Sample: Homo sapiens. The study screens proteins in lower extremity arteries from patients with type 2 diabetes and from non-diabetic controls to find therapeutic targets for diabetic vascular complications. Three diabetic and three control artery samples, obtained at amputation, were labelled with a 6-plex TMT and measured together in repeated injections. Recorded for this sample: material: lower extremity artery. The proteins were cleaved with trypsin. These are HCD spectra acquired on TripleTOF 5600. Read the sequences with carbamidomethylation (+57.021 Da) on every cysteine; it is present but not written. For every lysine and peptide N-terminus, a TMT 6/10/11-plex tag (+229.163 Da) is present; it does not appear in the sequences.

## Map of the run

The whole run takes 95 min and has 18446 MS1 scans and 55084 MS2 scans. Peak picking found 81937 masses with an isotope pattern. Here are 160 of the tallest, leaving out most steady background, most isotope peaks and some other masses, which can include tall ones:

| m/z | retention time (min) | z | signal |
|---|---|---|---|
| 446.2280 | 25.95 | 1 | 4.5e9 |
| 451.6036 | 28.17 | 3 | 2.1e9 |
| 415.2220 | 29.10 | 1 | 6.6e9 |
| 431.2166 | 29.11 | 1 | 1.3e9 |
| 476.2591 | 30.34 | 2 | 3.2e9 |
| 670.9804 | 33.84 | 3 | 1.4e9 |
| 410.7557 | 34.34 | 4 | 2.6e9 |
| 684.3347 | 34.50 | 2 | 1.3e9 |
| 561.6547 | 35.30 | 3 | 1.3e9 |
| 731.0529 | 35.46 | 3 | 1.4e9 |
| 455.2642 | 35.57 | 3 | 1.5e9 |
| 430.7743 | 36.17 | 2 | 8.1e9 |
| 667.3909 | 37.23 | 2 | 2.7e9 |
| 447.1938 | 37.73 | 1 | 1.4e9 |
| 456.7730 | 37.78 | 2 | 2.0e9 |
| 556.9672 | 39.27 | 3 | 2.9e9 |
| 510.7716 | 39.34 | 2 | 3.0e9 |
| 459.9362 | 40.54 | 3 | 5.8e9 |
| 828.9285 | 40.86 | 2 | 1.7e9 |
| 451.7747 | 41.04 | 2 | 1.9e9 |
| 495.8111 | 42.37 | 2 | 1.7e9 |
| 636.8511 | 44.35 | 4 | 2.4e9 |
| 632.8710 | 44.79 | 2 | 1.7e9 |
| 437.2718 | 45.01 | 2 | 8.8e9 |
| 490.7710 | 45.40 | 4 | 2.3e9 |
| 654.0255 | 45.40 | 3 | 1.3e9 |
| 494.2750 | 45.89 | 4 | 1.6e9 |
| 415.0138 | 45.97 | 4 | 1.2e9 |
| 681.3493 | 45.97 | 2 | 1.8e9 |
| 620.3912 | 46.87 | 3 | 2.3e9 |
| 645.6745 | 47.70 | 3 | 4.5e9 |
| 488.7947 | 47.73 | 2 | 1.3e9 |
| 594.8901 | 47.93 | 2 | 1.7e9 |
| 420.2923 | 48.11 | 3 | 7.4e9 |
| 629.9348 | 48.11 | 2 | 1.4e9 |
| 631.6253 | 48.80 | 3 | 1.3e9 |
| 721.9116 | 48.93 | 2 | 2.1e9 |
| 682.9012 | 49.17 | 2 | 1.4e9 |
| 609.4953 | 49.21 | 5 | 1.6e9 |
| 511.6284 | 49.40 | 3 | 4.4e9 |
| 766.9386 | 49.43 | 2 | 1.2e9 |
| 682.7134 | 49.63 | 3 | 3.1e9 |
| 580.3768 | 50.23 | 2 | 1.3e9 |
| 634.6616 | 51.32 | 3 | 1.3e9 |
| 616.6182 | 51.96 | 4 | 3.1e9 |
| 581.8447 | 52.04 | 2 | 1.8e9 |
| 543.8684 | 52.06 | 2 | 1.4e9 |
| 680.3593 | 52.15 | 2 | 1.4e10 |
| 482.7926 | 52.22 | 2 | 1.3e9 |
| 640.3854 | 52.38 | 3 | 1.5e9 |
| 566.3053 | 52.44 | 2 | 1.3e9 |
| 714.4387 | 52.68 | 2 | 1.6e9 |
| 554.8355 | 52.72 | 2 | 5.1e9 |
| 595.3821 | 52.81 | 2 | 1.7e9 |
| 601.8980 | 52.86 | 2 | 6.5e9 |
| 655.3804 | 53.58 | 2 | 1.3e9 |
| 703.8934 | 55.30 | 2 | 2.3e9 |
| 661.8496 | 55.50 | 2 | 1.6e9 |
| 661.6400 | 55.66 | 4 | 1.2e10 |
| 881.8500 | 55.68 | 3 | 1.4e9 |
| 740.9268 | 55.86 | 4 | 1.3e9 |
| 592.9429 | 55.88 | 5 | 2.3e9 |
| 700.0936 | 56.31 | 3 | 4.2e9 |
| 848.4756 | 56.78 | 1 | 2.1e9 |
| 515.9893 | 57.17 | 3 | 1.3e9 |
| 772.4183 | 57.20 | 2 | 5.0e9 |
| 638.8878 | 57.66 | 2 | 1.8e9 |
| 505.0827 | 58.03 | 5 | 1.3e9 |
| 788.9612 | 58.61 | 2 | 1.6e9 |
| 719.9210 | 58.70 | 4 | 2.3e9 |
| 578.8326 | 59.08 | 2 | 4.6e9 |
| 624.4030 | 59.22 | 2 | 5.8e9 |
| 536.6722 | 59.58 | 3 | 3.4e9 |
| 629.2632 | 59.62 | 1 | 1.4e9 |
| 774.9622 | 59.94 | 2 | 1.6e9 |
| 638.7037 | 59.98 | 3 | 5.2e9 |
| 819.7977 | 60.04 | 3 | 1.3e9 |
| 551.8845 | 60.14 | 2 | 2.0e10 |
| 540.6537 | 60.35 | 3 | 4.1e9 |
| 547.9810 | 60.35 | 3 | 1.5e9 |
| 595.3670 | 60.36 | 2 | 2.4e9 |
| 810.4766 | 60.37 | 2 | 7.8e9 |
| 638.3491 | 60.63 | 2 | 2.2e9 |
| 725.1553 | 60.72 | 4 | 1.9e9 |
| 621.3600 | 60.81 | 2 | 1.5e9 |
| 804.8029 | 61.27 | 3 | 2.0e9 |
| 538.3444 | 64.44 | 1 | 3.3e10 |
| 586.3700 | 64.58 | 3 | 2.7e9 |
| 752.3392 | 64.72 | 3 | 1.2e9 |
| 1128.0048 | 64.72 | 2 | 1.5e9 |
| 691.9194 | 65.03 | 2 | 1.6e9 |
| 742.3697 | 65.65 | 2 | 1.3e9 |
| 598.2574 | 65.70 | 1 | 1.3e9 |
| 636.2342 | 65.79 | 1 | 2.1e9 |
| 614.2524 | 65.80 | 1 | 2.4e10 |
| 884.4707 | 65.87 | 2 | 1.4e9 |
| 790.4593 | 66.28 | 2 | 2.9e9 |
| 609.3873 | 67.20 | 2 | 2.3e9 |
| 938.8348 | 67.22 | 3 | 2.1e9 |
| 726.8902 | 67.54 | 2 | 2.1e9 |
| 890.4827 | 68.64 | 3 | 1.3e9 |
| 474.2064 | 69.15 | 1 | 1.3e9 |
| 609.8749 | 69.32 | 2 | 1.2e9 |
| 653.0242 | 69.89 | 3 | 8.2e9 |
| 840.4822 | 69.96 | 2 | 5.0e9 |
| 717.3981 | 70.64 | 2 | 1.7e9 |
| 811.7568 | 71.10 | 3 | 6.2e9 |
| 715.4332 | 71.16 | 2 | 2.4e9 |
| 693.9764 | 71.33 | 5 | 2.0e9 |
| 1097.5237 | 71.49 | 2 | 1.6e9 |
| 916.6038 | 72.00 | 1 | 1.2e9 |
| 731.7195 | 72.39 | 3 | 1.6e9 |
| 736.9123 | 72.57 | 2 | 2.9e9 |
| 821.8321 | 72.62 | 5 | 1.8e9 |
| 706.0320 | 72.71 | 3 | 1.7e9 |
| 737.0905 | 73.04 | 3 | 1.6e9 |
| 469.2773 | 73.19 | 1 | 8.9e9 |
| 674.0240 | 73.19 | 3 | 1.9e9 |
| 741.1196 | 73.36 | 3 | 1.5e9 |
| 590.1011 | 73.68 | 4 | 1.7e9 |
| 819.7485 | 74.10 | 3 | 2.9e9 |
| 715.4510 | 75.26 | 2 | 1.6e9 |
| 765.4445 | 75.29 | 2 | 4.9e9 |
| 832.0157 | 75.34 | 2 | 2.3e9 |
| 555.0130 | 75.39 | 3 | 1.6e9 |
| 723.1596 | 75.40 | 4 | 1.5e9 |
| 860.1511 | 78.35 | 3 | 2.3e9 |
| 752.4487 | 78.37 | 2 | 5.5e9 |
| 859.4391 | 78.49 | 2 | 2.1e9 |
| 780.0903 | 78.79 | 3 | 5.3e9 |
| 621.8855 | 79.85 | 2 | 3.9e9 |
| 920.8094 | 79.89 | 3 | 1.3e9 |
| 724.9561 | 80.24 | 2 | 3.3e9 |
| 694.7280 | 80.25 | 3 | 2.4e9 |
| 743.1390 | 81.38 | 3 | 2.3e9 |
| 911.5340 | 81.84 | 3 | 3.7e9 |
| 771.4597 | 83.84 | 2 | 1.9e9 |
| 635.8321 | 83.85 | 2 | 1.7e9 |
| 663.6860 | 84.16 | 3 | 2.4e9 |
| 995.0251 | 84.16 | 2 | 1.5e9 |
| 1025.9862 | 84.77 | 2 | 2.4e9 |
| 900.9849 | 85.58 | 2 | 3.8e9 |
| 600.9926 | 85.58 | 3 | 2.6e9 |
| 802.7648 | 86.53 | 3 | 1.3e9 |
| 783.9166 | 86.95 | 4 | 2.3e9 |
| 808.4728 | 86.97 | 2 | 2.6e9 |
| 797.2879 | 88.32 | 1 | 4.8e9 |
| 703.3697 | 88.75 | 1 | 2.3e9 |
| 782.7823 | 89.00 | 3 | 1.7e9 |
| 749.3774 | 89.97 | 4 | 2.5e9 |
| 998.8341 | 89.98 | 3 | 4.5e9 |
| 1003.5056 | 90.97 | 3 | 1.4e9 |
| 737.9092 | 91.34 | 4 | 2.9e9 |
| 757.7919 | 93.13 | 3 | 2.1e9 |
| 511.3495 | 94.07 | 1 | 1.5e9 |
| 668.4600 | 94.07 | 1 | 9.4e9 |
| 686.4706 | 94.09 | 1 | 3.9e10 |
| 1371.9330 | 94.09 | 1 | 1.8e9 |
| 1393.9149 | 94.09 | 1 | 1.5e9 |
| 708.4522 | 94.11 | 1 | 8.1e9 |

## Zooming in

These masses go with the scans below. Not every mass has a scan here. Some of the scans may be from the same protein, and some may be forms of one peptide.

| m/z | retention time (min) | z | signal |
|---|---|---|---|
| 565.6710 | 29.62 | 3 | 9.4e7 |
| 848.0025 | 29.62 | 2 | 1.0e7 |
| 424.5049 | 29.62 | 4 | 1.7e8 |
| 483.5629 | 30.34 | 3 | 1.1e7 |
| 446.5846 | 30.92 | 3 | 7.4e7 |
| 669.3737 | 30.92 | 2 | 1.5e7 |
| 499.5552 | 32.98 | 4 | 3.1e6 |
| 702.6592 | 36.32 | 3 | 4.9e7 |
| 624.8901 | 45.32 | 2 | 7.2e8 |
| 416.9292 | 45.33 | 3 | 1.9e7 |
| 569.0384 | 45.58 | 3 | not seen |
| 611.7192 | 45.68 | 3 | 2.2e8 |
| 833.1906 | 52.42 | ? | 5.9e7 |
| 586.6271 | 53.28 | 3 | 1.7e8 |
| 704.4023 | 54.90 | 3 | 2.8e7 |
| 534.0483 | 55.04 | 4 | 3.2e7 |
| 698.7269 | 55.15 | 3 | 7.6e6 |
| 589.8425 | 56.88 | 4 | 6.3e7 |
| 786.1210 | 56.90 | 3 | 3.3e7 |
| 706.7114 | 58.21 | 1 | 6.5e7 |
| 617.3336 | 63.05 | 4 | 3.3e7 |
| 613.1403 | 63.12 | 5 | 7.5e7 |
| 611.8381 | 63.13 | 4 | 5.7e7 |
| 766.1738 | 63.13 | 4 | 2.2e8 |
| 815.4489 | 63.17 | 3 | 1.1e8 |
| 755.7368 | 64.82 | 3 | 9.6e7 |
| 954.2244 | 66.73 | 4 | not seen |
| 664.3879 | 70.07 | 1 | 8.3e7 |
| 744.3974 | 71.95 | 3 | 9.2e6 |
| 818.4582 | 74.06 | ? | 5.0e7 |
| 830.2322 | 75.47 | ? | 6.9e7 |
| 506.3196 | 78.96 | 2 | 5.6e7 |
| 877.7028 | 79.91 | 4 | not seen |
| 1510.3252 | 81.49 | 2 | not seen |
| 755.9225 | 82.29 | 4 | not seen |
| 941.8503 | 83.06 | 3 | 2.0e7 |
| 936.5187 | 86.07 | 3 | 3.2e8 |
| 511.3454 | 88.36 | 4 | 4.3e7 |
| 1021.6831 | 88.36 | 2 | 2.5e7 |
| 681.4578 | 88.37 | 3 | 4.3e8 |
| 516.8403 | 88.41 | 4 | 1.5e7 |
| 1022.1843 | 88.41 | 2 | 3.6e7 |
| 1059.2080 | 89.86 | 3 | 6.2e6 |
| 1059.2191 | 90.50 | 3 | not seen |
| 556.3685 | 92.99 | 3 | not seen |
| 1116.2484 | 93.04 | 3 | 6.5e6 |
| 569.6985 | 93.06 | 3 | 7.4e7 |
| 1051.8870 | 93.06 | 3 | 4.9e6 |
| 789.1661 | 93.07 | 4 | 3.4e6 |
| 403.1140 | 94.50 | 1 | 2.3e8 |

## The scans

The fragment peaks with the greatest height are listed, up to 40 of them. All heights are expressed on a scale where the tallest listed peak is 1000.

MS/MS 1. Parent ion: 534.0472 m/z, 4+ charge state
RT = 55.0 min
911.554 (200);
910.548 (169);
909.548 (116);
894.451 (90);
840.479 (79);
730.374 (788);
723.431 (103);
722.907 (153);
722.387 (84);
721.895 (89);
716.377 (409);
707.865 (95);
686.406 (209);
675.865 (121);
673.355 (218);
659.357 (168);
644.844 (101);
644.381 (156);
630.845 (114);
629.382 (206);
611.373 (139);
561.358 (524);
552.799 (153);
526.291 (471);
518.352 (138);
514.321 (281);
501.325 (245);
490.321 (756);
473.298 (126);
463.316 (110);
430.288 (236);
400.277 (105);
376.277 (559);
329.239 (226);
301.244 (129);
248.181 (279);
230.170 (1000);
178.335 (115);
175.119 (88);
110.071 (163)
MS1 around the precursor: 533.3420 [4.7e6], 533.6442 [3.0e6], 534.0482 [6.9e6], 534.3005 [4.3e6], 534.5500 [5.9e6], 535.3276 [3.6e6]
Matched peaks:
intact tag: 230.170
y2: 490.321
y1: 376.277
y3: 561.358
b3: 501.325
b2: 430.288
b1: 329.239
b5: 686.406
b4: 629.382
b4-H2O: 611.373
a1: 301.244
y2-NH3: 473.298
y11++: 675.865
b7: 840.479
Putative IDs:
1) VTAQGPGLEPSGNIANK with a sodium ion in place of a proton (+21.982 Da) (unlocalised), good

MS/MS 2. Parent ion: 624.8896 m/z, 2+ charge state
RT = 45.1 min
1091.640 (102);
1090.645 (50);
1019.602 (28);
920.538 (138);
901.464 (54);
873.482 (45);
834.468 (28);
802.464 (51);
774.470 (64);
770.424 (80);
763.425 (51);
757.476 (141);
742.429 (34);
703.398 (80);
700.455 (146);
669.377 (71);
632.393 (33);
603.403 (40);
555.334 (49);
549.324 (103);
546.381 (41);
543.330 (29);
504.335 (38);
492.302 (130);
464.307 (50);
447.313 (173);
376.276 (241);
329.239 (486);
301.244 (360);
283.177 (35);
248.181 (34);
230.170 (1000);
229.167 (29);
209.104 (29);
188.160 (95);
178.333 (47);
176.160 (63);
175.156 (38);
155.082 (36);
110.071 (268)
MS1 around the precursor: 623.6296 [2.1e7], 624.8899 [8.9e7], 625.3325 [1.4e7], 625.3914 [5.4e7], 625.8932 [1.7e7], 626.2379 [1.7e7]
Matched peaks:
intact tag: 230.170
b1: 329.239
a1: 301.244
y1: 376.276
y2: 447.313
y5: 700.455
y6: 757.476
y7: 920.538
b2: 492.302
b3: 549.324
b5: 703.398
a6: 774.470
b6: 802.464
a2: 464.307
y3: 546.381
y4: 603.403
GP internal: 155.082
Putative IDs:
1) VYGPGVAK, firm
Looks chimeric with: VPENTMHAMQQK, charge 3, m/z 624.67; its peaks: y2 504.335, b3 555.334, y3 632.393, b4 669.377, b5 770.424, y5 834.468, b6 901.464

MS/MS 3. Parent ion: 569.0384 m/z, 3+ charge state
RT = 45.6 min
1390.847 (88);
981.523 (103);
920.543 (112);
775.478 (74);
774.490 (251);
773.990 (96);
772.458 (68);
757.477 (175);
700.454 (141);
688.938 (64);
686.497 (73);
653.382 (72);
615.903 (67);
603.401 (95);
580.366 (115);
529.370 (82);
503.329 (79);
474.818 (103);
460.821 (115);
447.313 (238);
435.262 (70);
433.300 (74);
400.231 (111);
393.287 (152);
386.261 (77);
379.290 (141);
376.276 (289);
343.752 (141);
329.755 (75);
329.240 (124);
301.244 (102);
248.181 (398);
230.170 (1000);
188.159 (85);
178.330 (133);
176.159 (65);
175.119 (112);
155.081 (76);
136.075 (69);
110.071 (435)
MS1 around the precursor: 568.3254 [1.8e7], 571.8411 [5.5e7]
Against scan 2, this peptide measures about 456.33 Da heavier. The peaks in common include that scan's b1, y1, y2, y4, y5, y6 and y7.
Matched peaks:
intact tag: 230.170
y1: 376.276
y2: 447.313
y6: 757.477
b3++: 393.287
y5: 700.454
b2++: 343.752
b1: 329.240
b7++: 580.366
y7: 920.543
b4++: 474.818
a1: 301.244
y4: 603.401
b5++: 503.329
b2: 686.497
immonium Y: 136.075
y9++: 688.938
Putative IDs:
1) VKVYGPGVAK, firm

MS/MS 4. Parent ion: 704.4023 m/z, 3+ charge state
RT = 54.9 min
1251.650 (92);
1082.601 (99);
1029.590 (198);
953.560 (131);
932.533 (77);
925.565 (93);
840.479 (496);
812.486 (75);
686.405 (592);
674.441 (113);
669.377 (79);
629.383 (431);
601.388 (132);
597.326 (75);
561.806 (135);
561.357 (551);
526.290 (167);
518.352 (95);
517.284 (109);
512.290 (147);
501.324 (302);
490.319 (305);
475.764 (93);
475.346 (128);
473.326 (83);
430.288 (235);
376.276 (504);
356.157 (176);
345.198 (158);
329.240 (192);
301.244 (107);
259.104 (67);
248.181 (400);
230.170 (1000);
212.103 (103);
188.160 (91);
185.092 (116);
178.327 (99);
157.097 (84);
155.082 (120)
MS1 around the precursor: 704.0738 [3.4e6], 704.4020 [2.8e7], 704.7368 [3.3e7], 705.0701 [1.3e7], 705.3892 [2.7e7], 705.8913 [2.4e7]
Relative to scan 1, this peptide measures about 21.97 Da lighter. Recurring here: that scan's b2, b3, b4, b5, b7, y1, y2 and y3.
Matched peaks:
intact tag: 230.170
b5: 686.405
y3: 561.357
y1: 376.276
b7: 840.479
b4: 629.383
y2: 490.319
b3: 501.324
b2: 430.288
y8: 1029.590
b1: 329.240
PSGN internal: 356.157
a4: 601.388
b8: 953.560
GP internal: 155.082
PS internal: 185.092
y4: 674.441
a1: 301.244
GPG internal: 212.103
b9: 1082.601
a8: 925.565
PS-CO internal: 157.097
a3: 473.326
b5-NH3: 669.377
y7: 932.533
a7: 812.486
SGN internal: 259.104
Putative IDs:
1) VTAQGPGLEPSGNIANK, firm

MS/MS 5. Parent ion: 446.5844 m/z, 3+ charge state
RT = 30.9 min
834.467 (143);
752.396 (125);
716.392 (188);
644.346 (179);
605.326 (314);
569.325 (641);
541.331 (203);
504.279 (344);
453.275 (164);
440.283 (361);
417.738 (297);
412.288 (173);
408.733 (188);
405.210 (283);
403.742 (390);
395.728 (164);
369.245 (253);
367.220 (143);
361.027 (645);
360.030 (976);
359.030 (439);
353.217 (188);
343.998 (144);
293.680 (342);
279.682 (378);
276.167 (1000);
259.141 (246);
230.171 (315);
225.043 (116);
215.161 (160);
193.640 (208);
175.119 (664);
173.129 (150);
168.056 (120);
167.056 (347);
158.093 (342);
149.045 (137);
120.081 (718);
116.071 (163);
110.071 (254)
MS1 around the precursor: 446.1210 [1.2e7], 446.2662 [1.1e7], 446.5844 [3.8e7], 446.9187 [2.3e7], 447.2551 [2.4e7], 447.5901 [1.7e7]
Matched peaks:
y2: 276.167
immonium F: 120.081
y1: 175.119
b3-NH3: 569.325
b2-NH3: 440.283
y4: 504.279
b3++: 293.680
y1-NH3: 158.093
intact tag: 230.171
y5: 605.326
b5++: 417.738
y3: 405.210
y2-NH3: 259.141
b1++: 193.640
b4-NH3: 716.392
b5-H2O++: 408.733
b5: 834.467
y6: 752.396
Putative IDs:
1) RAEFTVETR, firm

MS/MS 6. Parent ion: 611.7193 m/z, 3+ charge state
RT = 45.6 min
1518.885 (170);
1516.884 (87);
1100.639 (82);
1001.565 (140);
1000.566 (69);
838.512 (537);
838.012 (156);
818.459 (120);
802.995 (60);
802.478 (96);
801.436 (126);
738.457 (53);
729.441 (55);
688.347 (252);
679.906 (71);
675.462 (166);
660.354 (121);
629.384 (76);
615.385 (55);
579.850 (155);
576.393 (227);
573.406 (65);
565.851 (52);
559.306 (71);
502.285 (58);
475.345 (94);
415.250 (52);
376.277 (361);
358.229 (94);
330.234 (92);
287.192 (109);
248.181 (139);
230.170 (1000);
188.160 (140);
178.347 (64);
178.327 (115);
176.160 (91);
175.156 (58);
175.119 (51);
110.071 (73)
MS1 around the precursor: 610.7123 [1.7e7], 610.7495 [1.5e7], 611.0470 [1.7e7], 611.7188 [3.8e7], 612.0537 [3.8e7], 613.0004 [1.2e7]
Matched peaks:
intact tag: 230.170
y1: 376.277
b6: 688.347
y3: 576.393
y4: 675.462
b8++: 579.850
b7: 801.436
a6: 660.354
b1: 287.192
y2: 475.345
b2: 358.229
a2: 330.234
b9++: 629.384
b5: 559.306
b10++: 679.906
y6++: 573.406
b4: 502.285
b11++: 729.441
y10++: 738.457
b3: 415.250
Putative IDs:
1) GAGSGELKVTVK, firm

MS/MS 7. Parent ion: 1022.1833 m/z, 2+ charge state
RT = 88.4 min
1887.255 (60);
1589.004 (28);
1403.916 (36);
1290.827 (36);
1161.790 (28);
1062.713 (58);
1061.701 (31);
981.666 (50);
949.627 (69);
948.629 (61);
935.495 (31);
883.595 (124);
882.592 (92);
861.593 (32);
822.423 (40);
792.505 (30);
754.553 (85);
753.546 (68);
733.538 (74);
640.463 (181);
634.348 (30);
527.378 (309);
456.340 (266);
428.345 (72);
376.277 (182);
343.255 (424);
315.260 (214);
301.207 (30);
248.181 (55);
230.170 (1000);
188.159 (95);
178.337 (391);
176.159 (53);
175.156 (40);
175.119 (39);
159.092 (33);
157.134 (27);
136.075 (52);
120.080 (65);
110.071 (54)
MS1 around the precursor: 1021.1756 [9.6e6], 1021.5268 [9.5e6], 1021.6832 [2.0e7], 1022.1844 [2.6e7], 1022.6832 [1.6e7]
Matched peaks:
intact tag: 230.170
b1: 343.255
b3: 527.378
b2: 456.340
a1: 315.260
y1: 376.277
b4: 640.463
b6 isotope: 883.595
b6: 882.592
b5 isotope: 754.553
y2: 733.538
a2: 428.345
y4 isotope: 949.627
b5: 753.546
y4: 948.629
b7: 981.666
y3: 861.593
Putative IDs:
1) LIALLEVLSQKK selected as M+1, firm

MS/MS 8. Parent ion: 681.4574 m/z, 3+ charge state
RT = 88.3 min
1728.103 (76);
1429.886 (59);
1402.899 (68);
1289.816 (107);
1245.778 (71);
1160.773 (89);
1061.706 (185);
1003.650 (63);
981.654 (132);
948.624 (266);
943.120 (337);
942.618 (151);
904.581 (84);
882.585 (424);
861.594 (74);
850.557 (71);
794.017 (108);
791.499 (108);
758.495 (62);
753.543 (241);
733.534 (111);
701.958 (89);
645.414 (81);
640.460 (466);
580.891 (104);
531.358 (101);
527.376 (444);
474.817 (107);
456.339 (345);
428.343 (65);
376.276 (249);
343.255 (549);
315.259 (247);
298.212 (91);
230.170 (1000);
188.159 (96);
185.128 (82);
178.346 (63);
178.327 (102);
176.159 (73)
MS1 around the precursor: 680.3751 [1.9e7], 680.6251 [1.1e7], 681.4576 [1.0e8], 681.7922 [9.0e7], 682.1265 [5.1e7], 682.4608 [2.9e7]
Matched peaks:
intact tag: 230.170
b1: 343.255
b4: 640.460
b3: 527.376
b6: 882.585
b2: 456.339
y4: 948.624
y1: 376.276
a1: 315.259
b5: 753.543
y5: 1061.706
b7: 981.654
y2: 733.534
y10++: 794.017
y7: 1289.816
y4++: 474.817
y6++: 580.891
y5++: 531.358
IAL internal: 298.212
y8++: 701.958
y6: 1160.773
IA internal: 185.128
y7++: 645.414
y3: 861.594
y11++: 850.557
y8: 1402.899
a2: 428.343
y9++: 758.495
Putative IDs:
1) LIALLEVLSQKK, firm

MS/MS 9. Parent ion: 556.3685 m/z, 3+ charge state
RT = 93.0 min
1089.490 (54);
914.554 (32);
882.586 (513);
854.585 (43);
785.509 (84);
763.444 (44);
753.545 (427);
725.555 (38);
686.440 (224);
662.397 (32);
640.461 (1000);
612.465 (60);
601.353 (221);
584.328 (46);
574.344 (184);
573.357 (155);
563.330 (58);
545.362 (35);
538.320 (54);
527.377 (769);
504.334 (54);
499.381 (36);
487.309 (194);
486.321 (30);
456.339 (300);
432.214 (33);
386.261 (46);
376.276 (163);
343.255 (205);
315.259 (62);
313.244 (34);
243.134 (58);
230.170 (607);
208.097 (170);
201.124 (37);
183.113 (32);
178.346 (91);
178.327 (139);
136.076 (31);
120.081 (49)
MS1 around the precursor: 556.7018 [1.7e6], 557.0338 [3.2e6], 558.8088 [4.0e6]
Compared with scan 8, the neutral mass is about 375.27 Da lighter. Shared peaks include scan 8's b1, b2, b3, b4, b5, b6 and y1. Shifted by that mass: that scan's y4 to 573.357 (y3 here), y5 to 686.440 (y4 here), y6 to 785.509 (y5 here), y7 to 914.554 (y6 here).
Matched peaks:
b4: 640.461
b3: 527.377
intact tag: 230.170
b6: 882.586
b5: 753.545
b2: 456.339
y4: 686.440
b1: 343.255
y2-NH3: 487.309
y1: 376.276
y3: 573.357
y5: 785.509
a1: 315.259
a4: 612.465
LE internal: 243.134
y2: 504.334
a5: 725.555
a3: 499.381
y6: 914.554
LS[-18.0106] internal: 183.113
y2-H2O: 486.321
Putative IDs:
1) LIALLEVLS[-18.0106]QK, good

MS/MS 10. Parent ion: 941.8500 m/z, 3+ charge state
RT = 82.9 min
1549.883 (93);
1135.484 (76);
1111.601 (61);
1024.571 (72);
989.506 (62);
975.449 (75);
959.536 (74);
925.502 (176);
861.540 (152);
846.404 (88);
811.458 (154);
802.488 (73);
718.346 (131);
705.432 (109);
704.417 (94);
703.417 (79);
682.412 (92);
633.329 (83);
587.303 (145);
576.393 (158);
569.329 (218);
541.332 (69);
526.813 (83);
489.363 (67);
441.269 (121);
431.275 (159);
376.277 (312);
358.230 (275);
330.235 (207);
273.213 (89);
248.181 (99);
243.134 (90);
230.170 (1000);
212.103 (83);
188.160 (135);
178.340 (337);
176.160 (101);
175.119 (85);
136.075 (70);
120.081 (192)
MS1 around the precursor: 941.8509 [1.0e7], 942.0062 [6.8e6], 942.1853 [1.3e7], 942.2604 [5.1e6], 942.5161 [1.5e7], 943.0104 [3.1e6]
Matched peaks:
intact tag: 230.170
y1: 376.277
b1: 358.230
b3-CH4SO: 569.329
a1: 330.235
immonium F: 120.081
b6-CH4SO: 925.502
y5++: 431.275
y3: 576.393
b5-CH4SO: 811.458
y5: 861.540
b2-CH4SO: 441.269
y4: 705.432
y11: 1549.883
b4-CH4SO: 682.412
b3: 633.329
y6-NH3: 959.536
b7-CH4SO: 1024.571
y2: 489.363
b6: 989.506
b8-CH4SO: 1111.601
Putative IDs:
1) QM[+15.9949]QLENVSVALEFLDRESIK, good

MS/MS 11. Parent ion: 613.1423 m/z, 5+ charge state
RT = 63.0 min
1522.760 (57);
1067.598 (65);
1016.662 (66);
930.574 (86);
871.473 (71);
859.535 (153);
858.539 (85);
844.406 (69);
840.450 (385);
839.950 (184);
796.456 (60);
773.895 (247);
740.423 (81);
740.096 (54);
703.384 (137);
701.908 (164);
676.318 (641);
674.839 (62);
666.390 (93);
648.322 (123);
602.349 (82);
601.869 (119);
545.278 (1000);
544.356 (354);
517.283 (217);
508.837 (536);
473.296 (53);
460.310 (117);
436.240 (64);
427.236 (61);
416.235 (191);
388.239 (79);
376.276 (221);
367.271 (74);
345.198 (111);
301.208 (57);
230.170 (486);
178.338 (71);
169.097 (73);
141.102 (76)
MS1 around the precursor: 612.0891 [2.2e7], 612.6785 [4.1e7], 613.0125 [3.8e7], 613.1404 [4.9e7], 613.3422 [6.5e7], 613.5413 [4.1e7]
Matched peaks:
b3: 545.278
b4: 676.318
y4++: 508.837
intact tag: 230.170
y5++: 544.356
b10++: 773.895
y1: 376.276
a3: 517.283
b2: 416.235
y8++: 701.908
TEKD internal: 703.384
a4: 648.322
y6++: 601.869
y3++: 460.310
b1: 345.198
y7++: 666.390
a2: 388.239
PA-CO internal: 141.102
y2++: 367.271
PA internal: 169.097
PATEKD internal: 871.473
b6: 844.406
y4: 1016.662
y13+++: 740.096
KD internal: 473.296
Putative IDs:
1) DAEMPATEKDLAEDAPWKK, firm

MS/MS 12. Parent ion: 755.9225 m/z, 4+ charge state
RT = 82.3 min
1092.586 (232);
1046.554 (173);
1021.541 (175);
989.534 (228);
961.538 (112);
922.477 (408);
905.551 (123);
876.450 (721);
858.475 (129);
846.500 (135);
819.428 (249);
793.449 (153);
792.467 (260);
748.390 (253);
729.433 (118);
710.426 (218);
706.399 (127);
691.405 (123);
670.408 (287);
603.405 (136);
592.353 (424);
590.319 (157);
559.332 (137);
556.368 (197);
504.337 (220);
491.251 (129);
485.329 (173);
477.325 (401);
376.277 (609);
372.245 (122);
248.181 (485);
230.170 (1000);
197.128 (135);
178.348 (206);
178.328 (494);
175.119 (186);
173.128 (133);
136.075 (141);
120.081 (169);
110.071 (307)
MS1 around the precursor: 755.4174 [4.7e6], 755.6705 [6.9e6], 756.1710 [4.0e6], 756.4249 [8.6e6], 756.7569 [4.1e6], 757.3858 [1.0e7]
Matched peaks:
intact tag: 230.170
b7: 876.450
y1: 376.277
y3: 592.353
y2: 477.325
y5: 792.467
b5: 748.390
b6: 819.428
b8: 989.534
b9: 1046.554
b3: 590.319
b2: 491.251
y6: 905.551
a8: 961.538
Putative IDs:
1) CTVTGAGIGPTIQIGEETVITVDTK selected as M+2, firm

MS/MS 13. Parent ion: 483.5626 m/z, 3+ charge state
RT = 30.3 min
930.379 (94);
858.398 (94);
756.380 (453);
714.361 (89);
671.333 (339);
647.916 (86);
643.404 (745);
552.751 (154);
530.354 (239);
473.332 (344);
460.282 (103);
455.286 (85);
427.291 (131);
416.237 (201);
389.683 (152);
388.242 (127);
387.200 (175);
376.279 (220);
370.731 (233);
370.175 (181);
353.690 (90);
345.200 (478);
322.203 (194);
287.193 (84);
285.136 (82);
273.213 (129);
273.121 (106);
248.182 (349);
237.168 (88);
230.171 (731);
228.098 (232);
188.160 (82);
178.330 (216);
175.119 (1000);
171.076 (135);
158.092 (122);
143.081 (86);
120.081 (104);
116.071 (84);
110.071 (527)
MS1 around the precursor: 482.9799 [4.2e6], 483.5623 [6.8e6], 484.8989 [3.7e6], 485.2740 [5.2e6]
Matched peaks:
y1: 175.119
intact tag: 230.171
immonium H: 110.071
b1: 345.200
y5: 671.333
b2: 416.237
y3-NH3: 370.175
y3: 387.200
y9++: 552.751
a2: 388.242
y1-NH3: 158.092
y2-NH3: 273.121
immonium F: 120.081
Putative IDs:
1) DAPQDFHPDR + a sodium ion in place of a proton (+21.982 Da) (site open), good

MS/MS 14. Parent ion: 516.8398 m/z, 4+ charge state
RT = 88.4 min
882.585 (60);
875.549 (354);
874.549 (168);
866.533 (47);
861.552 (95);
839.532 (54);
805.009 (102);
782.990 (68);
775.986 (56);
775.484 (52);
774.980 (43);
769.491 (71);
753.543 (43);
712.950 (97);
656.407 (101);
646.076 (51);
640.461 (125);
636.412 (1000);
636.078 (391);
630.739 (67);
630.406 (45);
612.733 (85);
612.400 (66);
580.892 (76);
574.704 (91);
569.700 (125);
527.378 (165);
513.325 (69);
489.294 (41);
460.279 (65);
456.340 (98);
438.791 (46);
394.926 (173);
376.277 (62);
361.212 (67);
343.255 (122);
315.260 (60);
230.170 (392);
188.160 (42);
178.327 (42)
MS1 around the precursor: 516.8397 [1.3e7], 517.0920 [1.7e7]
Relative to scan 8, this peptide measures about 21.98 Da heavier. Shared peaks include scan 8's b1, b2, b3, b4, b5, y1 and y6++. Shifted by that mass, divided by the ion's charge: scan 8's y7++ to 656.407, y8++ to 712.950, y9++ to 769.491, y10++ to 805.009, y11++ to 861.552.
Matched peaks:
intact tag: 230.170
b3: 527.378
b4: 640.461
b1: 343.255
y10++: 805.009
y7++: 656.407
b2: 456.340
y8++: 712.950
y11++: 861.552
y11+++: 574.704
y6++: 580.892
y9++: 769.491
y9+++: 513.325
y1: 376.277
a1: 315.260
b5: 753.543
Putative IDs:
1) LIALLEVLSQKK with a sodium ion in place of a proton (+21.982 Da) (unlocalised), good

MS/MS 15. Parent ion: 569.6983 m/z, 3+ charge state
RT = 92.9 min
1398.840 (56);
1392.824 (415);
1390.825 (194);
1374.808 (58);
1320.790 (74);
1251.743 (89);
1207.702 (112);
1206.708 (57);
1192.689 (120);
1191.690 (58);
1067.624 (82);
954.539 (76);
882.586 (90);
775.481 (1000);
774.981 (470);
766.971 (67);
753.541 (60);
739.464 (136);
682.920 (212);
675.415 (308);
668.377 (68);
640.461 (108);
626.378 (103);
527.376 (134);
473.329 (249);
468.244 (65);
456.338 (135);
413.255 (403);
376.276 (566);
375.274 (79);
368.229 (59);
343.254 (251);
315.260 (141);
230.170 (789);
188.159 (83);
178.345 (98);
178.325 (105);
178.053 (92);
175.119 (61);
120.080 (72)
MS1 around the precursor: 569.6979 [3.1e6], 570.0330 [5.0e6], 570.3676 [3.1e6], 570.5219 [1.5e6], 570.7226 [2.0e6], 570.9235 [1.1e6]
Matched peaks: -
Putative IDs: none found

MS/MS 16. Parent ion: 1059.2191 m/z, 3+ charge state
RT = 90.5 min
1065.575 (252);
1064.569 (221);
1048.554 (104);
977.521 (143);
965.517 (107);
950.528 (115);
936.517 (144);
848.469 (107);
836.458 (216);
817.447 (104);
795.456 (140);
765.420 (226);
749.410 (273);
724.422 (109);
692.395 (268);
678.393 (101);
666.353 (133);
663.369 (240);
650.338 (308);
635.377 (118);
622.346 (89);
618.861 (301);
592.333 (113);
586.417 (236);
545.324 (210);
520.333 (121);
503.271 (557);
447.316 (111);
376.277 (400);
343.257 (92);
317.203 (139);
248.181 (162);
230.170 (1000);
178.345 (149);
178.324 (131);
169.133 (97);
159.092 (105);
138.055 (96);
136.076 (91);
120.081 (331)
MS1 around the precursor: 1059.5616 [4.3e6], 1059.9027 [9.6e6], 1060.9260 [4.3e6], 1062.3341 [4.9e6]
Matched peaks:
intact tag: 230.170
b3: 503.271
y1: 376.277
immonium F: 120.081
b4: 650.338
b5: 749.410
b7: 977.521
b1: 317.203
y2: 447.316
b6: 848.469
b8: 1048.554
a4: 622.346
Putative IDs:
1) SADFVVEAIGDDVGTLGFSVEGPSQAK + a sodium ion in place of a proton (+21.982 Da) (site open), tentative

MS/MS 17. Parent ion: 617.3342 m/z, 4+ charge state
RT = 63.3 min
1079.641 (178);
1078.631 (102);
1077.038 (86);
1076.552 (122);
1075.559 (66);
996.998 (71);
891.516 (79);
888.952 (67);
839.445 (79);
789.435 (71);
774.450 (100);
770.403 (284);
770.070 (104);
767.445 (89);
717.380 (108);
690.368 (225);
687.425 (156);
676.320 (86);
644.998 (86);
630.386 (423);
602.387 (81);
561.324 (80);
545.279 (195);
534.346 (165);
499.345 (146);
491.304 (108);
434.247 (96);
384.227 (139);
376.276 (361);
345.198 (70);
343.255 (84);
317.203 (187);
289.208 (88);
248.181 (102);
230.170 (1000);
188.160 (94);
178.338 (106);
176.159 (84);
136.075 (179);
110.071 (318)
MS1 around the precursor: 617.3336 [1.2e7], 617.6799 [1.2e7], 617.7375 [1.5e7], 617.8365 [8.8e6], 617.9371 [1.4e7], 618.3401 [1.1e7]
Matched peaks:
intact tag: 230.170
y1: 376.276
b4: 690.368
b1: 317.203
immonium Y: 136.075
y3: 534.346
y15+++: 717.380
y8+++: 434.247
a1: 289.208
b3: 561.324
y11++: 839.445
b5: 789.435
y15++: 1075.559
Putative IDs:
1) SPFEVYVDKSQGDASK, carrying a sodium ion in place of a proton (+21.982 Da) at an undetermined site, tentative

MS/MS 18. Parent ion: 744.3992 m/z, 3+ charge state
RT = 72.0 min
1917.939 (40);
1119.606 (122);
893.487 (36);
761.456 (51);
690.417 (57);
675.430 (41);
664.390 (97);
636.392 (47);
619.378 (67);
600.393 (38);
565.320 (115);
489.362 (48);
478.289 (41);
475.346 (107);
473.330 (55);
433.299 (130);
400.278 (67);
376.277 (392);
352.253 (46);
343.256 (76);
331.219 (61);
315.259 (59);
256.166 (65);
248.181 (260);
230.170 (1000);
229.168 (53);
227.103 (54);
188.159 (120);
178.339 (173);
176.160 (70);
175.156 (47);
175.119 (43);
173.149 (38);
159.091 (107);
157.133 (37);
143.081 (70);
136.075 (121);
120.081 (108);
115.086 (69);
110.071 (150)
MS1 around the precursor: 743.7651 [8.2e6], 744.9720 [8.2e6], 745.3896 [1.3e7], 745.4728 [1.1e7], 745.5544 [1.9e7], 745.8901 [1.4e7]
Matched peaks:
intact tag: 230.170
y1: 376.277
immonium H: 110.071
y8: 1119.606
immonium Y: 136.075
b3: 565.320
immonium F: 120.081
immonium W: 159.091
b4: 664.390
b1: 331.219
a4: 636.392
b2: 478.289
Putative IDs:
1) TFSVWYVPEVTGTHK + a sodium ion in place of a proton (+21.982 Da) (site open), tentative

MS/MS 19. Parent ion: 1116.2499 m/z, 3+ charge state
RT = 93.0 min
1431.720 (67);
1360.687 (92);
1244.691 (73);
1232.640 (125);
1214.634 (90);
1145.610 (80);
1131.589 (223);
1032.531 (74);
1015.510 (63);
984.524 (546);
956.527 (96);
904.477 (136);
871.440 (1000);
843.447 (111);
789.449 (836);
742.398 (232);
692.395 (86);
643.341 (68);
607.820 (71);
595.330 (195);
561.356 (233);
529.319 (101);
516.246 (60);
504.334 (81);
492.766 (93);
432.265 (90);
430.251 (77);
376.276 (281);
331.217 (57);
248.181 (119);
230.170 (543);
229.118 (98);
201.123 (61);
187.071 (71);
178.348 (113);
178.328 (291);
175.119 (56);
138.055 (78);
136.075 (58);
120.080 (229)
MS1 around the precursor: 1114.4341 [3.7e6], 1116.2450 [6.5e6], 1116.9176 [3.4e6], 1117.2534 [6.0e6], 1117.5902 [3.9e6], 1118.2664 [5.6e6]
Matched peaks:
b5: 871.440
y5: 789.449
b6: 984.524
intact tag: 230.170
y1: 376.276
y3: 561.356
b4: 742.398
immonium F: 120.080
b7: 1131.589
b3: 595.330
y6: 904.477
b8: 1232.640
a5: 843.447
EV internal: 229.118
a6: 956.527
b10: 1360.687
b8-H2O: 1214.634
b2: 432.265
y4: 692.395
y2: 504.334
y8: 1145.610
y7: 1032.531
y9: 1244.691
GE internal: 187.071
b11: 1431.720
y7-NH3: 1015.510
EV-CO internal: 201.123
immonium Y: 136.075
b1: 331.217
Putative IDs:
1) TTYFEIFTAGAGTGEVEVVIQDPMGQK, firm

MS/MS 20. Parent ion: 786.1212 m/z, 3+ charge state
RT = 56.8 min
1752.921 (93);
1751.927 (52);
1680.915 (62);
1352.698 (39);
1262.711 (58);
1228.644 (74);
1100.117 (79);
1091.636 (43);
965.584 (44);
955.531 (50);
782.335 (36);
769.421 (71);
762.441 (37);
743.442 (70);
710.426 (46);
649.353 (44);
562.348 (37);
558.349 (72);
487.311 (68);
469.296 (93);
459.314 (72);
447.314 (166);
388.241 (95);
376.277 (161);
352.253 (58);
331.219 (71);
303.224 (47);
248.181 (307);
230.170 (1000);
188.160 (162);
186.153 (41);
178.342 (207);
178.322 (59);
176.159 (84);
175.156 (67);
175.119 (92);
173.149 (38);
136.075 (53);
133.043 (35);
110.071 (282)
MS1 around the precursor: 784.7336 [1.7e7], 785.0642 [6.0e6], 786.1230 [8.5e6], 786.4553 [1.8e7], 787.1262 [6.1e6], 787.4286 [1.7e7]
Matched peaks:
intact tag: 230.170
y2: 447.314
y1: 376.277
b2: 388.241
b3-H2O: 469.296
y9: 1228.644
a3: 459.314
b4: 558.349
b1: 331.219
b3: 487.311
b14++: 955.531
a1: 303.224
y3: 562.348
Putative IDs:
1) TGVAVNKPAEFTVDAK, carrying a sodium ion in place of a proton (+21.982 Da) at an undetermined site, good

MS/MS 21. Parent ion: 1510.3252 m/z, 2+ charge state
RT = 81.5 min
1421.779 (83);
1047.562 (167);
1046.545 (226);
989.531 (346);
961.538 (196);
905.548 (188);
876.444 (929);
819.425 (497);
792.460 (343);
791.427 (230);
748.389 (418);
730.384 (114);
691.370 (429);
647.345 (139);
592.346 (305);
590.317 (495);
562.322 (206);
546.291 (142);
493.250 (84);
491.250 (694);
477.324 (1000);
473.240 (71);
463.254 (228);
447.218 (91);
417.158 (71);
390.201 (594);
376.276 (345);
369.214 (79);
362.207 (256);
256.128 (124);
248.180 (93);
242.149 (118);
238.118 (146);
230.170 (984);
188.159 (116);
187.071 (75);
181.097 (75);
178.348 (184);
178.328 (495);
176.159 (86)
Matched peaks:
y2: 477.324
intact tag: 230.170
b7: 876.444
b2: 491.250
b1: 390.201
b6: 819.425
b3: 590.317
b4: 691.370
b5: 748.389
b8: 989.531
y1: 376.276
y5: 792.460
y3: 592.346
a1: 362.207
a6: 791.427
a2: 463.254
b9: 1046.545
a3: 562.322
a8: 961.538
y6: 905.548
GPT-H2O internal: 238.118
GPT internal: 256.128
IQ internal: 242.149
b5-H2O: 730.384
IGPT internal: 369.214
GE internal: 187.071
b2-H2O: 473.240
GEET internal: 417.158
Putative IDs:
1) CTVTGAGIGPTIQIGEETVITVDTK selected as M+1, good

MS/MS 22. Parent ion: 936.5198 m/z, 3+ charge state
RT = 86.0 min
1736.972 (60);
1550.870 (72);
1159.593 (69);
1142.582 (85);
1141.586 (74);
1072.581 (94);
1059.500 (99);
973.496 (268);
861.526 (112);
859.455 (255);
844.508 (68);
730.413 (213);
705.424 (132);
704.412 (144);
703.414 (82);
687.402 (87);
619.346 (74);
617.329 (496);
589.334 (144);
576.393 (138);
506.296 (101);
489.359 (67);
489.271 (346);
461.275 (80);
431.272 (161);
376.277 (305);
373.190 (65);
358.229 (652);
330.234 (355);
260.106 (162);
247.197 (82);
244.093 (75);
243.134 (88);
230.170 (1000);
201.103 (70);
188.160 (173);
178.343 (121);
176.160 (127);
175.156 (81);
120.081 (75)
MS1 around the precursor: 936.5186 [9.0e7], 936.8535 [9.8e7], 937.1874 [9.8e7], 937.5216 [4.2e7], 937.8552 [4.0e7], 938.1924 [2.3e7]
Relative to scan 10, the neutral mass is about 15.99 Da lighter. Recurring here: that scan's b1, y1, y2, y3 and y5++. Shifted by that mass: that scan's b3 to 617.329, b6 to 973.496.
Matched peaks:
intact tag: 230.170
b1: 358.229
b3: 617.329
a1: 330.234
b2: 489.271
y1: 376.277
b6: 973.496
b5: 859.455
b4: 730.413
MQ internal: 260.106
y5++: 431.272
a3: 589.334
y3: 576.393
LE internal: 243.134
b8-NH3: 1142.582
a2: 461.275
EN internal: 244.093
immonium F: 120.081
b8-H2O: 1141.586
b8: 1159.593
y5-NH3: 844.508
y2: 489.359
MQL internal: 373.190
Putative IDs:
1) QMQLENVSVALEFLDRESIK, firm

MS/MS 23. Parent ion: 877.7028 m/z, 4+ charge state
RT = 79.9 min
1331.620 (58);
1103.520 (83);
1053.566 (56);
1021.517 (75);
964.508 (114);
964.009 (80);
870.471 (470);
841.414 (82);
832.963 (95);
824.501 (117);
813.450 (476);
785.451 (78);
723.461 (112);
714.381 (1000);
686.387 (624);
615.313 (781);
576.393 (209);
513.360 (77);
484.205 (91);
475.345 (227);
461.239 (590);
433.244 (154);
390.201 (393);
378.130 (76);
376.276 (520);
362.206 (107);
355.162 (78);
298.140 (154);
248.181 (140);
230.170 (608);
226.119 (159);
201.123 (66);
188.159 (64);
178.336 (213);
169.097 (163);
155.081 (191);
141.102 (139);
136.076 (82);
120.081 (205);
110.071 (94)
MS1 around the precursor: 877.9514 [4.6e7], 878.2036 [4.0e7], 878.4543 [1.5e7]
Matched peaks:
b5: 714.381
b4: 615.313
a5: 686.387
intact tag: 230.170
b2: 461.239
y1: 376.276
b6: 813.450
b7: 870.471
b1: 390.201
y2: 475.345
y3: 576.393
immonium F: 120.081
PG internal: 155.081
AP internal: 169.097
APG internal: 226.119
PAE internal: 298.140
a2: 433.244
AP-CO internal: 141.102
y5: 824.501
y14++ isotope: 964.508
y4: 723.461
a1: 362.206
y12++: 832.963
PAEAD internal: 484.205
y14++: 964.009
GPAE internal: 355.162
a6: 785.451
DFD internal: 378.130
y15++: 1021.517
TV internal: 201.123
Putative IDs:
1) CAPGVVGPAEADIDFDIIRNDNDTFTVK, firm

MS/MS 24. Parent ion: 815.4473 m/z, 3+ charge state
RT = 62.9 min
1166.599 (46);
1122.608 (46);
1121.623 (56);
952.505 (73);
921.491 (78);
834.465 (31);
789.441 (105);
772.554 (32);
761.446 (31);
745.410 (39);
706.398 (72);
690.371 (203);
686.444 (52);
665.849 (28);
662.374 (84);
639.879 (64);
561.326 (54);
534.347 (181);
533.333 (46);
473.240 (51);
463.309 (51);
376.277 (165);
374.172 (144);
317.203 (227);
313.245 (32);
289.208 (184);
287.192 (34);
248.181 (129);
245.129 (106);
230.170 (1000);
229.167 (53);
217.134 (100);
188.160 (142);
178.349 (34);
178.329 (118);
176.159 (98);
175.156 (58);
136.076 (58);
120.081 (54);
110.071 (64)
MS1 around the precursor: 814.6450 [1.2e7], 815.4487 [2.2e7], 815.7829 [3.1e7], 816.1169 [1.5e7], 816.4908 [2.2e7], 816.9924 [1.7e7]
Matched peaks:
intact tag: 230.170
b1: 317.203
b4: 690.371
a1: 289.208
y3: 534.347
y1: 376.277
PFE internal: 374.172
PF internal: 245.129
b5: 789.441
PF-CO internal: 217.134
a4: 662.374
y7: 921.491
b6: 952.505
y5: 706.398
y8++: 639.879
immonium Y: 136.076
immonium F: 120.081
b3: 561.326
y2: 463.309
PFEV internal: 473.240
a3: 533.333
b8: 1166.599
y6: 834.465
a5: 761.446
Putative IDs:
1) SPFEVYVDKSQGDASK, firm

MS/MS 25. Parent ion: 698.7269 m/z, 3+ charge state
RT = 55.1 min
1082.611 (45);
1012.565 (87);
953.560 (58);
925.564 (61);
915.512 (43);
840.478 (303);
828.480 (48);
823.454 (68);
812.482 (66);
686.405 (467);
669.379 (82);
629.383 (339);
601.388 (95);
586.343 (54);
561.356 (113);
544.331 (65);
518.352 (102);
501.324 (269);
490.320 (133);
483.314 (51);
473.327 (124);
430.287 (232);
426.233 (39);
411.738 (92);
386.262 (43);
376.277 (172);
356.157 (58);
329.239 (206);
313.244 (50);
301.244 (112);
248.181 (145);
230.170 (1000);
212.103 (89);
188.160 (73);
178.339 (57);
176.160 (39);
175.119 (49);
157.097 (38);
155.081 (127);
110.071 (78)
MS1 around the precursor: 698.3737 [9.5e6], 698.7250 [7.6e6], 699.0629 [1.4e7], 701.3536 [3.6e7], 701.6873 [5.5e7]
Against scan 4, the neutral mass is about 17.03 Da lighter. The peaks in common include scan 4's b4, b5, b7, b8, b9, y1, y2 and y3. Moved by the same mass: scan 4's y7 to 915.512, y8 to 1012.565.
Matched peaks:
intact tag: 230.170
b5: 686.405
b4: 629.383
b7: 840.478
b3: 501.324
b2: 430.287
b1: 329.239
y1: 376.277
y2: 490.320
GP internal: 155.081
a3: 473.327
y3: 561.356
a1: 301.244
a4: 601.388
GPG internal: 212.103
y8: 1012.565
b5-NH3: 669.379
b7-NH3: 823.454
a7: 812.482
y3-NH3: 544.331
a8: 925.564
b8: 953.560
b3-H2O: 483.314
y6: 828.480
b9: 1082.611
y7: 915.512
Putative IDs:
1) VTAQGPGLEPSGN[-17.0265]IANK, fair

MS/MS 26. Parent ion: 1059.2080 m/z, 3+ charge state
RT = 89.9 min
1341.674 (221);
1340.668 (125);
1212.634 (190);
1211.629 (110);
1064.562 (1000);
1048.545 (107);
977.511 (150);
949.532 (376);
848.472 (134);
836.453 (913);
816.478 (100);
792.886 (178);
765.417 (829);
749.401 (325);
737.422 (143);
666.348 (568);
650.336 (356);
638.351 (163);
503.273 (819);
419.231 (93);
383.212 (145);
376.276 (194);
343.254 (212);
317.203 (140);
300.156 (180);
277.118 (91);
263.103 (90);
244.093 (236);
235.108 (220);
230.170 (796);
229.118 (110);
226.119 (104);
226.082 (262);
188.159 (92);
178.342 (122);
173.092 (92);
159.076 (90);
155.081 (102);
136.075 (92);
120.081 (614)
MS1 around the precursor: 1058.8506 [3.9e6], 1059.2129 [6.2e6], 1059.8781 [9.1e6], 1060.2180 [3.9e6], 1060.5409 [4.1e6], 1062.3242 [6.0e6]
Matched peaks:
intact tag: 230.170
immonium F: 120.081
b4: 650.336
b5: 749.401
y1: 376.276
VEA internal: 300.156
b7: 977.511
b1: 317.203
b6: 848.472
y11-NH3: 1340.668
b8: 1048.545
y6: 816.478
TLGF internal: 419.231
Putative IDs:
1) SADFVVEAIGDDVGTLGFSVEGPSQAK, carrying a sodium ion in place of a proton (+21.982 Da) at an undetermined site, tentative

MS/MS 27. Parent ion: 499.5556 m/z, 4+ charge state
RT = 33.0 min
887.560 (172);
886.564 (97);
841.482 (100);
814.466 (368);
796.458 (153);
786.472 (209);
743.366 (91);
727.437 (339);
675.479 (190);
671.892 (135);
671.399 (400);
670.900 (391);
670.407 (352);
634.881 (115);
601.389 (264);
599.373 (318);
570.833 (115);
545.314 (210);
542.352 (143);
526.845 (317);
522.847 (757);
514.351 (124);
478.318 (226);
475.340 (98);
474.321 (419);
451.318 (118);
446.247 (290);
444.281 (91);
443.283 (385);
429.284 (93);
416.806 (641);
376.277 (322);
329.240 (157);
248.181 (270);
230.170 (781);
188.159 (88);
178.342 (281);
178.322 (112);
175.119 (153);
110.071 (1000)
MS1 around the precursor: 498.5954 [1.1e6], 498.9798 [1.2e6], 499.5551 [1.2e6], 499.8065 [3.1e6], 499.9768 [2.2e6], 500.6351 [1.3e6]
Matched peaks:
immonium H: 110.071
intact tag: 230.170
y5++: 522.847
y3++: 416.806
y4++: 474.321
b2: 443.283
b7: 814.466
b5: 670.407
b6: 727.437
y1: 376.277
b4: 599.373
a7: 786.472
b1: 329.240
b7-H2O: 796.458
b3: 542.352
Putative IDs:
1) VNVGAGSHPN[+0.9840]KVK, firm

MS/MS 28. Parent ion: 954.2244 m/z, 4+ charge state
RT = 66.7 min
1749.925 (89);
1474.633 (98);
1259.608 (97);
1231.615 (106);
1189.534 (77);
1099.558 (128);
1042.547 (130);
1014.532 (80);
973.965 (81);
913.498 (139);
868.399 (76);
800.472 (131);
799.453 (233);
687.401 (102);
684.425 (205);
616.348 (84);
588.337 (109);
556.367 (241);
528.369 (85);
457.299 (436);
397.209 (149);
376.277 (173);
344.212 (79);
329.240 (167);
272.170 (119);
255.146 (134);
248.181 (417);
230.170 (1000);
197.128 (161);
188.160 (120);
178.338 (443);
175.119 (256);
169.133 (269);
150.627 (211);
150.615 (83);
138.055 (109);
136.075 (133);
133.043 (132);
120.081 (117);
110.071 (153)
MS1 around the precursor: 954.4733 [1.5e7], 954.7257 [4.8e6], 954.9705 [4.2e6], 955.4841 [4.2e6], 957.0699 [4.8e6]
Matched peaks:
intact tag: 230.170
b2: 457.299
y1: 175.119
b3: 556.367
b5: 799.453
b4: 684.425
b1: 329.240
PVEA internal: 397.209
b6: 913.498
y2-NH3: 255.146
immonium Y: 136.075
immonium C(cam): 133.043
b7: 1042.547
b8: 1099.558
y2: 272.170
y13: 1474.633
b9: 1259.608
a3: 528.369
y15++: 973.965
y10: 1189.534
y7: 868.399
Putative IDs:
1) VQVQDNEGCPVEALVKDNGNGTYSCSYVPR, firm

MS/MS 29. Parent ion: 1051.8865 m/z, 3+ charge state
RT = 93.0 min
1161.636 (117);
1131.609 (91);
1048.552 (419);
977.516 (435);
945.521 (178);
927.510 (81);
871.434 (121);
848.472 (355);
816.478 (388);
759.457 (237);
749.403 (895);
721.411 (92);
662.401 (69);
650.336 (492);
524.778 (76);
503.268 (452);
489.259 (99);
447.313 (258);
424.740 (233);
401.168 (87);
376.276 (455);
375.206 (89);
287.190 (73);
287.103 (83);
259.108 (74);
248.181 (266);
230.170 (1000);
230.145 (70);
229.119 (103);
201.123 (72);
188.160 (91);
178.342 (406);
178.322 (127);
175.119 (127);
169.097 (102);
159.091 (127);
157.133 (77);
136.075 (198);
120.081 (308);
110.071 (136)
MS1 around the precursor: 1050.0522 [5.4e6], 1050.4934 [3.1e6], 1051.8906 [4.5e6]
Matched peaks:
intact tag: 230.170
b5: 749.403
b4: 650.336
y1: 376.276
b3: 503.268
b7: 977.516
b8: 1048.552
y6: 816.478
b6: 848.472
immonium F: 120.081
y2: 447.313
y5: 759.457
y7: 945.521
b9: 1161.636
VE internal: 229.119
a5: 721.411
IGDD internal: 401.168
y7-H2O: 927.510
VE-CO internal: 201.123
y4: 662.401
Putative IDs:
1) SADFVVEAIGDDVGTLGFSVEGPSQAK, firm

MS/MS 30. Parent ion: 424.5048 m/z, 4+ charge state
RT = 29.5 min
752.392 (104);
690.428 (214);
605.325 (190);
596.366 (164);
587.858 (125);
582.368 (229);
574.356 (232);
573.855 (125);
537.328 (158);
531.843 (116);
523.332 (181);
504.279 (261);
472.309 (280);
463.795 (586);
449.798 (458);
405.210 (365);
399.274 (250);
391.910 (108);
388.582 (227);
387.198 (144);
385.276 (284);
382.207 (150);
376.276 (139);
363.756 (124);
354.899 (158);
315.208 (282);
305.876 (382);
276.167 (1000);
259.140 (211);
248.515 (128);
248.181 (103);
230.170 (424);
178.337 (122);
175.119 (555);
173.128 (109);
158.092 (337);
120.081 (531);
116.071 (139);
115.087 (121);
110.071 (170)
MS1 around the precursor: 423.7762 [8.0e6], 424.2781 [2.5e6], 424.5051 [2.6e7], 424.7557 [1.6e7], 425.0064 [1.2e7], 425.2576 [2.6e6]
Relative to scan 5, this peptide measures about 357.26 Da heavier. Shared peaks include scan 5's y1, y2, y3, y4, y5 and y6. Shifted by that mass, divided by the ion's charge: that scan's b3++ to 472.309 (b4++ here), b5++ to 596.366 (b6++ here).
Matched peaks:
y2: 276.167
b4-NH3++: 463.795
y1: 175.119
immonium F: 120.081
intact tag: 230.170
y3: 405.210
y1-NH3: 158.092
b4+++: 315.208
b4++: 472.309
y4: 504.279
b3-NH3++: 399.274
y2-NH3: 259.140
y5: 605.325
b6++: 596.366
b5-NH3++: 537.328
y3-H2O: 387.198
b2+++: 248.515
b6-NH3++: 587.858
b2-NH3++: 363.756
y6: 752.392
Putative IDs:
1) KRAEFTVETR, firm

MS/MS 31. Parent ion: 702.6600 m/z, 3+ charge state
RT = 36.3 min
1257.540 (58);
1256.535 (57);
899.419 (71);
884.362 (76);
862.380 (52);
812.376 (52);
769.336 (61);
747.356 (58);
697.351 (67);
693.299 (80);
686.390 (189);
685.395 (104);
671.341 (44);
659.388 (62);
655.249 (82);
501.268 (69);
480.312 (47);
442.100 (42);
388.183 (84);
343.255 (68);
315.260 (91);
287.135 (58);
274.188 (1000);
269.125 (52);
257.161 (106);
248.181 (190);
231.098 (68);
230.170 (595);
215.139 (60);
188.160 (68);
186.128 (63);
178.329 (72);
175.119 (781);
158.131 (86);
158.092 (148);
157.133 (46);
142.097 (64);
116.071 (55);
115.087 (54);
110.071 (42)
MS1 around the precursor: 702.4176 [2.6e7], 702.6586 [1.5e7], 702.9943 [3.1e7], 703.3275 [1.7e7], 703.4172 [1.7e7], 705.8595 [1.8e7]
Matched peaks:
y2: 274.188
y1: 175.119
intact tag: 230.170
y1-NH3: 158.092
y2-NH3: 257.161
a1: 315.260
y6: 693.299
b5: 884.362
b1: 343.255
b4: 769.336
Putative IDs:
1) IECDDKGDGSCDVR with a sodium ion in place of a proton (+21.982 Da); the site is not settled, tentative

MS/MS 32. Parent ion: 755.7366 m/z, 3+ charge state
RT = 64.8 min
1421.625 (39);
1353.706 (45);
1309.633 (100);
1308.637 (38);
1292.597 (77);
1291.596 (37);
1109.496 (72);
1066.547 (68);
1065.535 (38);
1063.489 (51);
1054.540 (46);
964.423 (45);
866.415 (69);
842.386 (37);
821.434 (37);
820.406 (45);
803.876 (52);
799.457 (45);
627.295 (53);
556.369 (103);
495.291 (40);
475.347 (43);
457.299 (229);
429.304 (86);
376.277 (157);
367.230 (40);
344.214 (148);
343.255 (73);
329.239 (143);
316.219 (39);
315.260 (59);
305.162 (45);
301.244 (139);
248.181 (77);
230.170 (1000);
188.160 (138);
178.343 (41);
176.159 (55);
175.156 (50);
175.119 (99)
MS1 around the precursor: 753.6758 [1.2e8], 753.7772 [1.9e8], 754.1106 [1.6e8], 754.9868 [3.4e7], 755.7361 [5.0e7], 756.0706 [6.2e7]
Matched peaks:
intact tag: 230.170
b2: 457.299
y1: 376.277
b1: 329.239
a1: 301.244
b3: 556.369
a2: 429.304
b5: 799.457
y2: 475.347
Putative IDs:
1) VQVQDNEGCPVEALVK plus a sodium ion in place of a proton (+21.982 Da), site not determined, tentative

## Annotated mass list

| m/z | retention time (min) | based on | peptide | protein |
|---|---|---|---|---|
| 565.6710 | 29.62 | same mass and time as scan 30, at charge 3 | KRAEFTVETR | FLNA |
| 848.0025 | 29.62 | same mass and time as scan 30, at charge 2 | KRAEFTVETR | FLNA |
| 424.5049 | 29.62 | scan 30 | KRAEFTVETR | FLNA |
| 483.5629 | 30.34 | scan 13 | DAPQDFHPDR with a sodium ion in place of a proton (+21.982 Da); the site is not settled | FLNA |
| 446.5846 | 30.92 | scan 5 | RAEFTVETR | FLNA |
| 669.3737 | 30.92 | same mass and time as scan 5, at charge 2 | RAEFTVETR | FLNA |
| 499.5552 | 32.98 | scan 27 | VNVGAGSHPN[+0.9840]KVK | FLNA |
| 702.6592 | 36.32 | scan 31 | IECDDKGDGSCDVR and a sodium ion in place of a proton (+21.982 Da), position not fixed by the fragments (only a guess) | FLNA (or a close relative), if the peptide is right |
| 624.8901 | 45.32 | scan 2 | VYGPGVAK | FLNA |
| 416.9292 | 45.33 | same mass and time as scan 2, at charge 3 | VYGPGVAK | FLNA |
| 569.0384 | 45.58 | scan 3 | VKVYGPGVAK | FLNA |
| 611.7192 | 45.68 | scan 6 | GAGSGELKVTVK | FLNA (or a close relative) |
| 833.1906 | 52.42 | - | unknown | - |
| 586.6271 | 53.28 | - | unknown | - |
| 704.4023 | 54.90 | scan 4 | VTAQGPGLEPSGNIANK | FLNA |
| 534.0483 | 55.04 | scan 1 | VTAQGPGLEPSGNIANK + a sodium ion in place of a proton (+21.982 Da) (site open) | FLNA |
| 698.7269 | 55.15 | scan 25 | VTAQGPGLEPSGN[-17.0265]IANK (uncertain) | FLNA, if the peptide is right |
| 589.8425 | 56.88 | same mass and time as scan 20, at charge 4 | TGVAVNKPAEFTVDAK, carrying a sodium ion in place of a proton (+21.982 Da) at an undetermined site | FLNA |
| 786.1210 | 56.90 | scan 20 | TGVAVNKPAEFTVDAK with a sodium ion in place of a proton (+21.982 Da) (unlocalised) | FLNA |
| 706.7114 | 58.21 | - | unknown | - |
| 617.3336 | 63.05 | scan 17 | SPFEVYVDKSQGDASK and a sodium ion in place of a proton (+21.982 Da), position not fixed by the fragments (only a guess) | FLNA, if the peptide is right |
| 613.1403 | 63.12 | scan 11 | DAEMPATEKDLAEDAPWKK | FLNA |
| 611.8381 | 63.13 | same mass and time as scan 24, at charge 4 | SPFEVYVDKSQGDASK | FLNA |
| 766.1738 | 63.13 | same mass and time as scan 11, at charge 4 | DAEMPATEKDLAEDAPWKK | FLNA |
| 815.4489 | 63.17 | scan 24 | SPFEVYVDKSQGDASK | FLNA |
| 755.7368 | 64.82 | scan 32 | VQVQDNEGCPVEALVK plus a sodium ion in place of a proton (+21.982 Da), site not determined (only a guess) | FLNA, if the peptide is right |
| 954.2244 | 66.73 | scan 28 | VQVQDNEGCPVEALVKDNGNGTYSCSYVPR | FLNA |
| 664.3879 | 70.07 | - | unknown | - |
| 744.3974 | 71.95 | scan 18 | TFSVWYVPEVTGTHK plus a sodium ion in place of a proton (+21.982 Da), site not determined (only a guess) | FLNA, if the peptide is right |
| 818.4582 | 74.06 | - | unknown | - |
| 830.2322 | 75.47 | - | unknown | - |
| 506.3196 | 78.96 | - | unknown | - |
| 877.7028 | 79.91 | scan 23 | CAPGVVGPAEADIDFDIIRNDNDTFTVK | FLNA |
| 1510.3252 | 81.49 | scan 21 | CTVTGAGIGPTIQIGEETVITVDTK selected as M+1 | a variant or close relative of FLNA |
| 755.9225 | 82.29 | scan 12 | CTVTGAGIGPTIQIGEETVITVDTK selected as M+2 | a variant or close relative of FLNA |
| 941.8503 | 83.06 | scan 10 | QM[+15.9949]QLENVSVALEFLDRESIK | FLNA (or a close relative) |
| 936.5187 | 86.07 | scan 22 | QMQLENVSVALEFLDRESIK | FLNA (or a close relative) |
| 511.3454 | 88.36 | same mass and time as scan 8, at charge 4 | LIALLEVLSQKK | FLNA |
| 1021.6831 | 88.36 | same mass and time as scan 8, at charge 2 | LIALLEVLSQKK | FLNA |
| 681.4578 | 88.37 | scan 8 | LIALLEVLSQKK | FLNA |
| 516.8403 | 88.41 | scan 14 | LIALLEVLSQKK with a sodium ion in place of a proton (+21.982 Da) (unlocalised) | FLNA |
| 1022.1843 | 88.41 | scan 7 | LIALLEVLSQKK selected as M+1 | FLNA |
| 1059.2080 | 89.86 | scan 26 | SADFVVEAIGDDVGTLGFSVEGPSQAK with a sodium ion in place of a proton (+21.982 Da) (unlocalised) (only a guess) | FLNA, if the peptide is right |
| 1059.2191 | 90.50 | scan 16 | SADFVVEAIGDDVGTLGFSVEGPSQAK, carrying a sodium ion in place of a proton (+21.982 Da) at an undetermined site (only a guess) | FLNA, if the peptide is right |
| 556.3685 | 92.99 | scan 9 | LIALLEVLS[-18.0106]QK | FLNA (or a close relative) |
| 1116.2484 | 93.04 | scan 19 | TTYFEIFTAGAGTGEVEVVIQDPMGQK | FLNA |
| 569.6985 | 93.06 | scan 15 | unknown | - |
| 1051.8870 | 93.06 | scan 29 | SADFVVEAIGDDVGTLGFSVEGPSQAK | FLNA |
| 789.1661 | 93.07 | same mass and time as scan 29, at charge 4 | SADFVVEAIGDDVGTLGFSVEGPSQAK | FLNA |
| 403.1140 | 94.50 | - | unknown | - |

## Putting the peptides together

- Scans 1, 2, 3, 4, 5, 6, 7, 8, 9, 10, 11, 12, 13, 14, 19, 20, 21, 22, 23, 24, 27, 28, 29 and 30: 19 peptides of Filamin-A (FLNA, P21333) or of its close relatives. Scans 16, 17, 18, 25, 26, 31 and 32 may belong here too.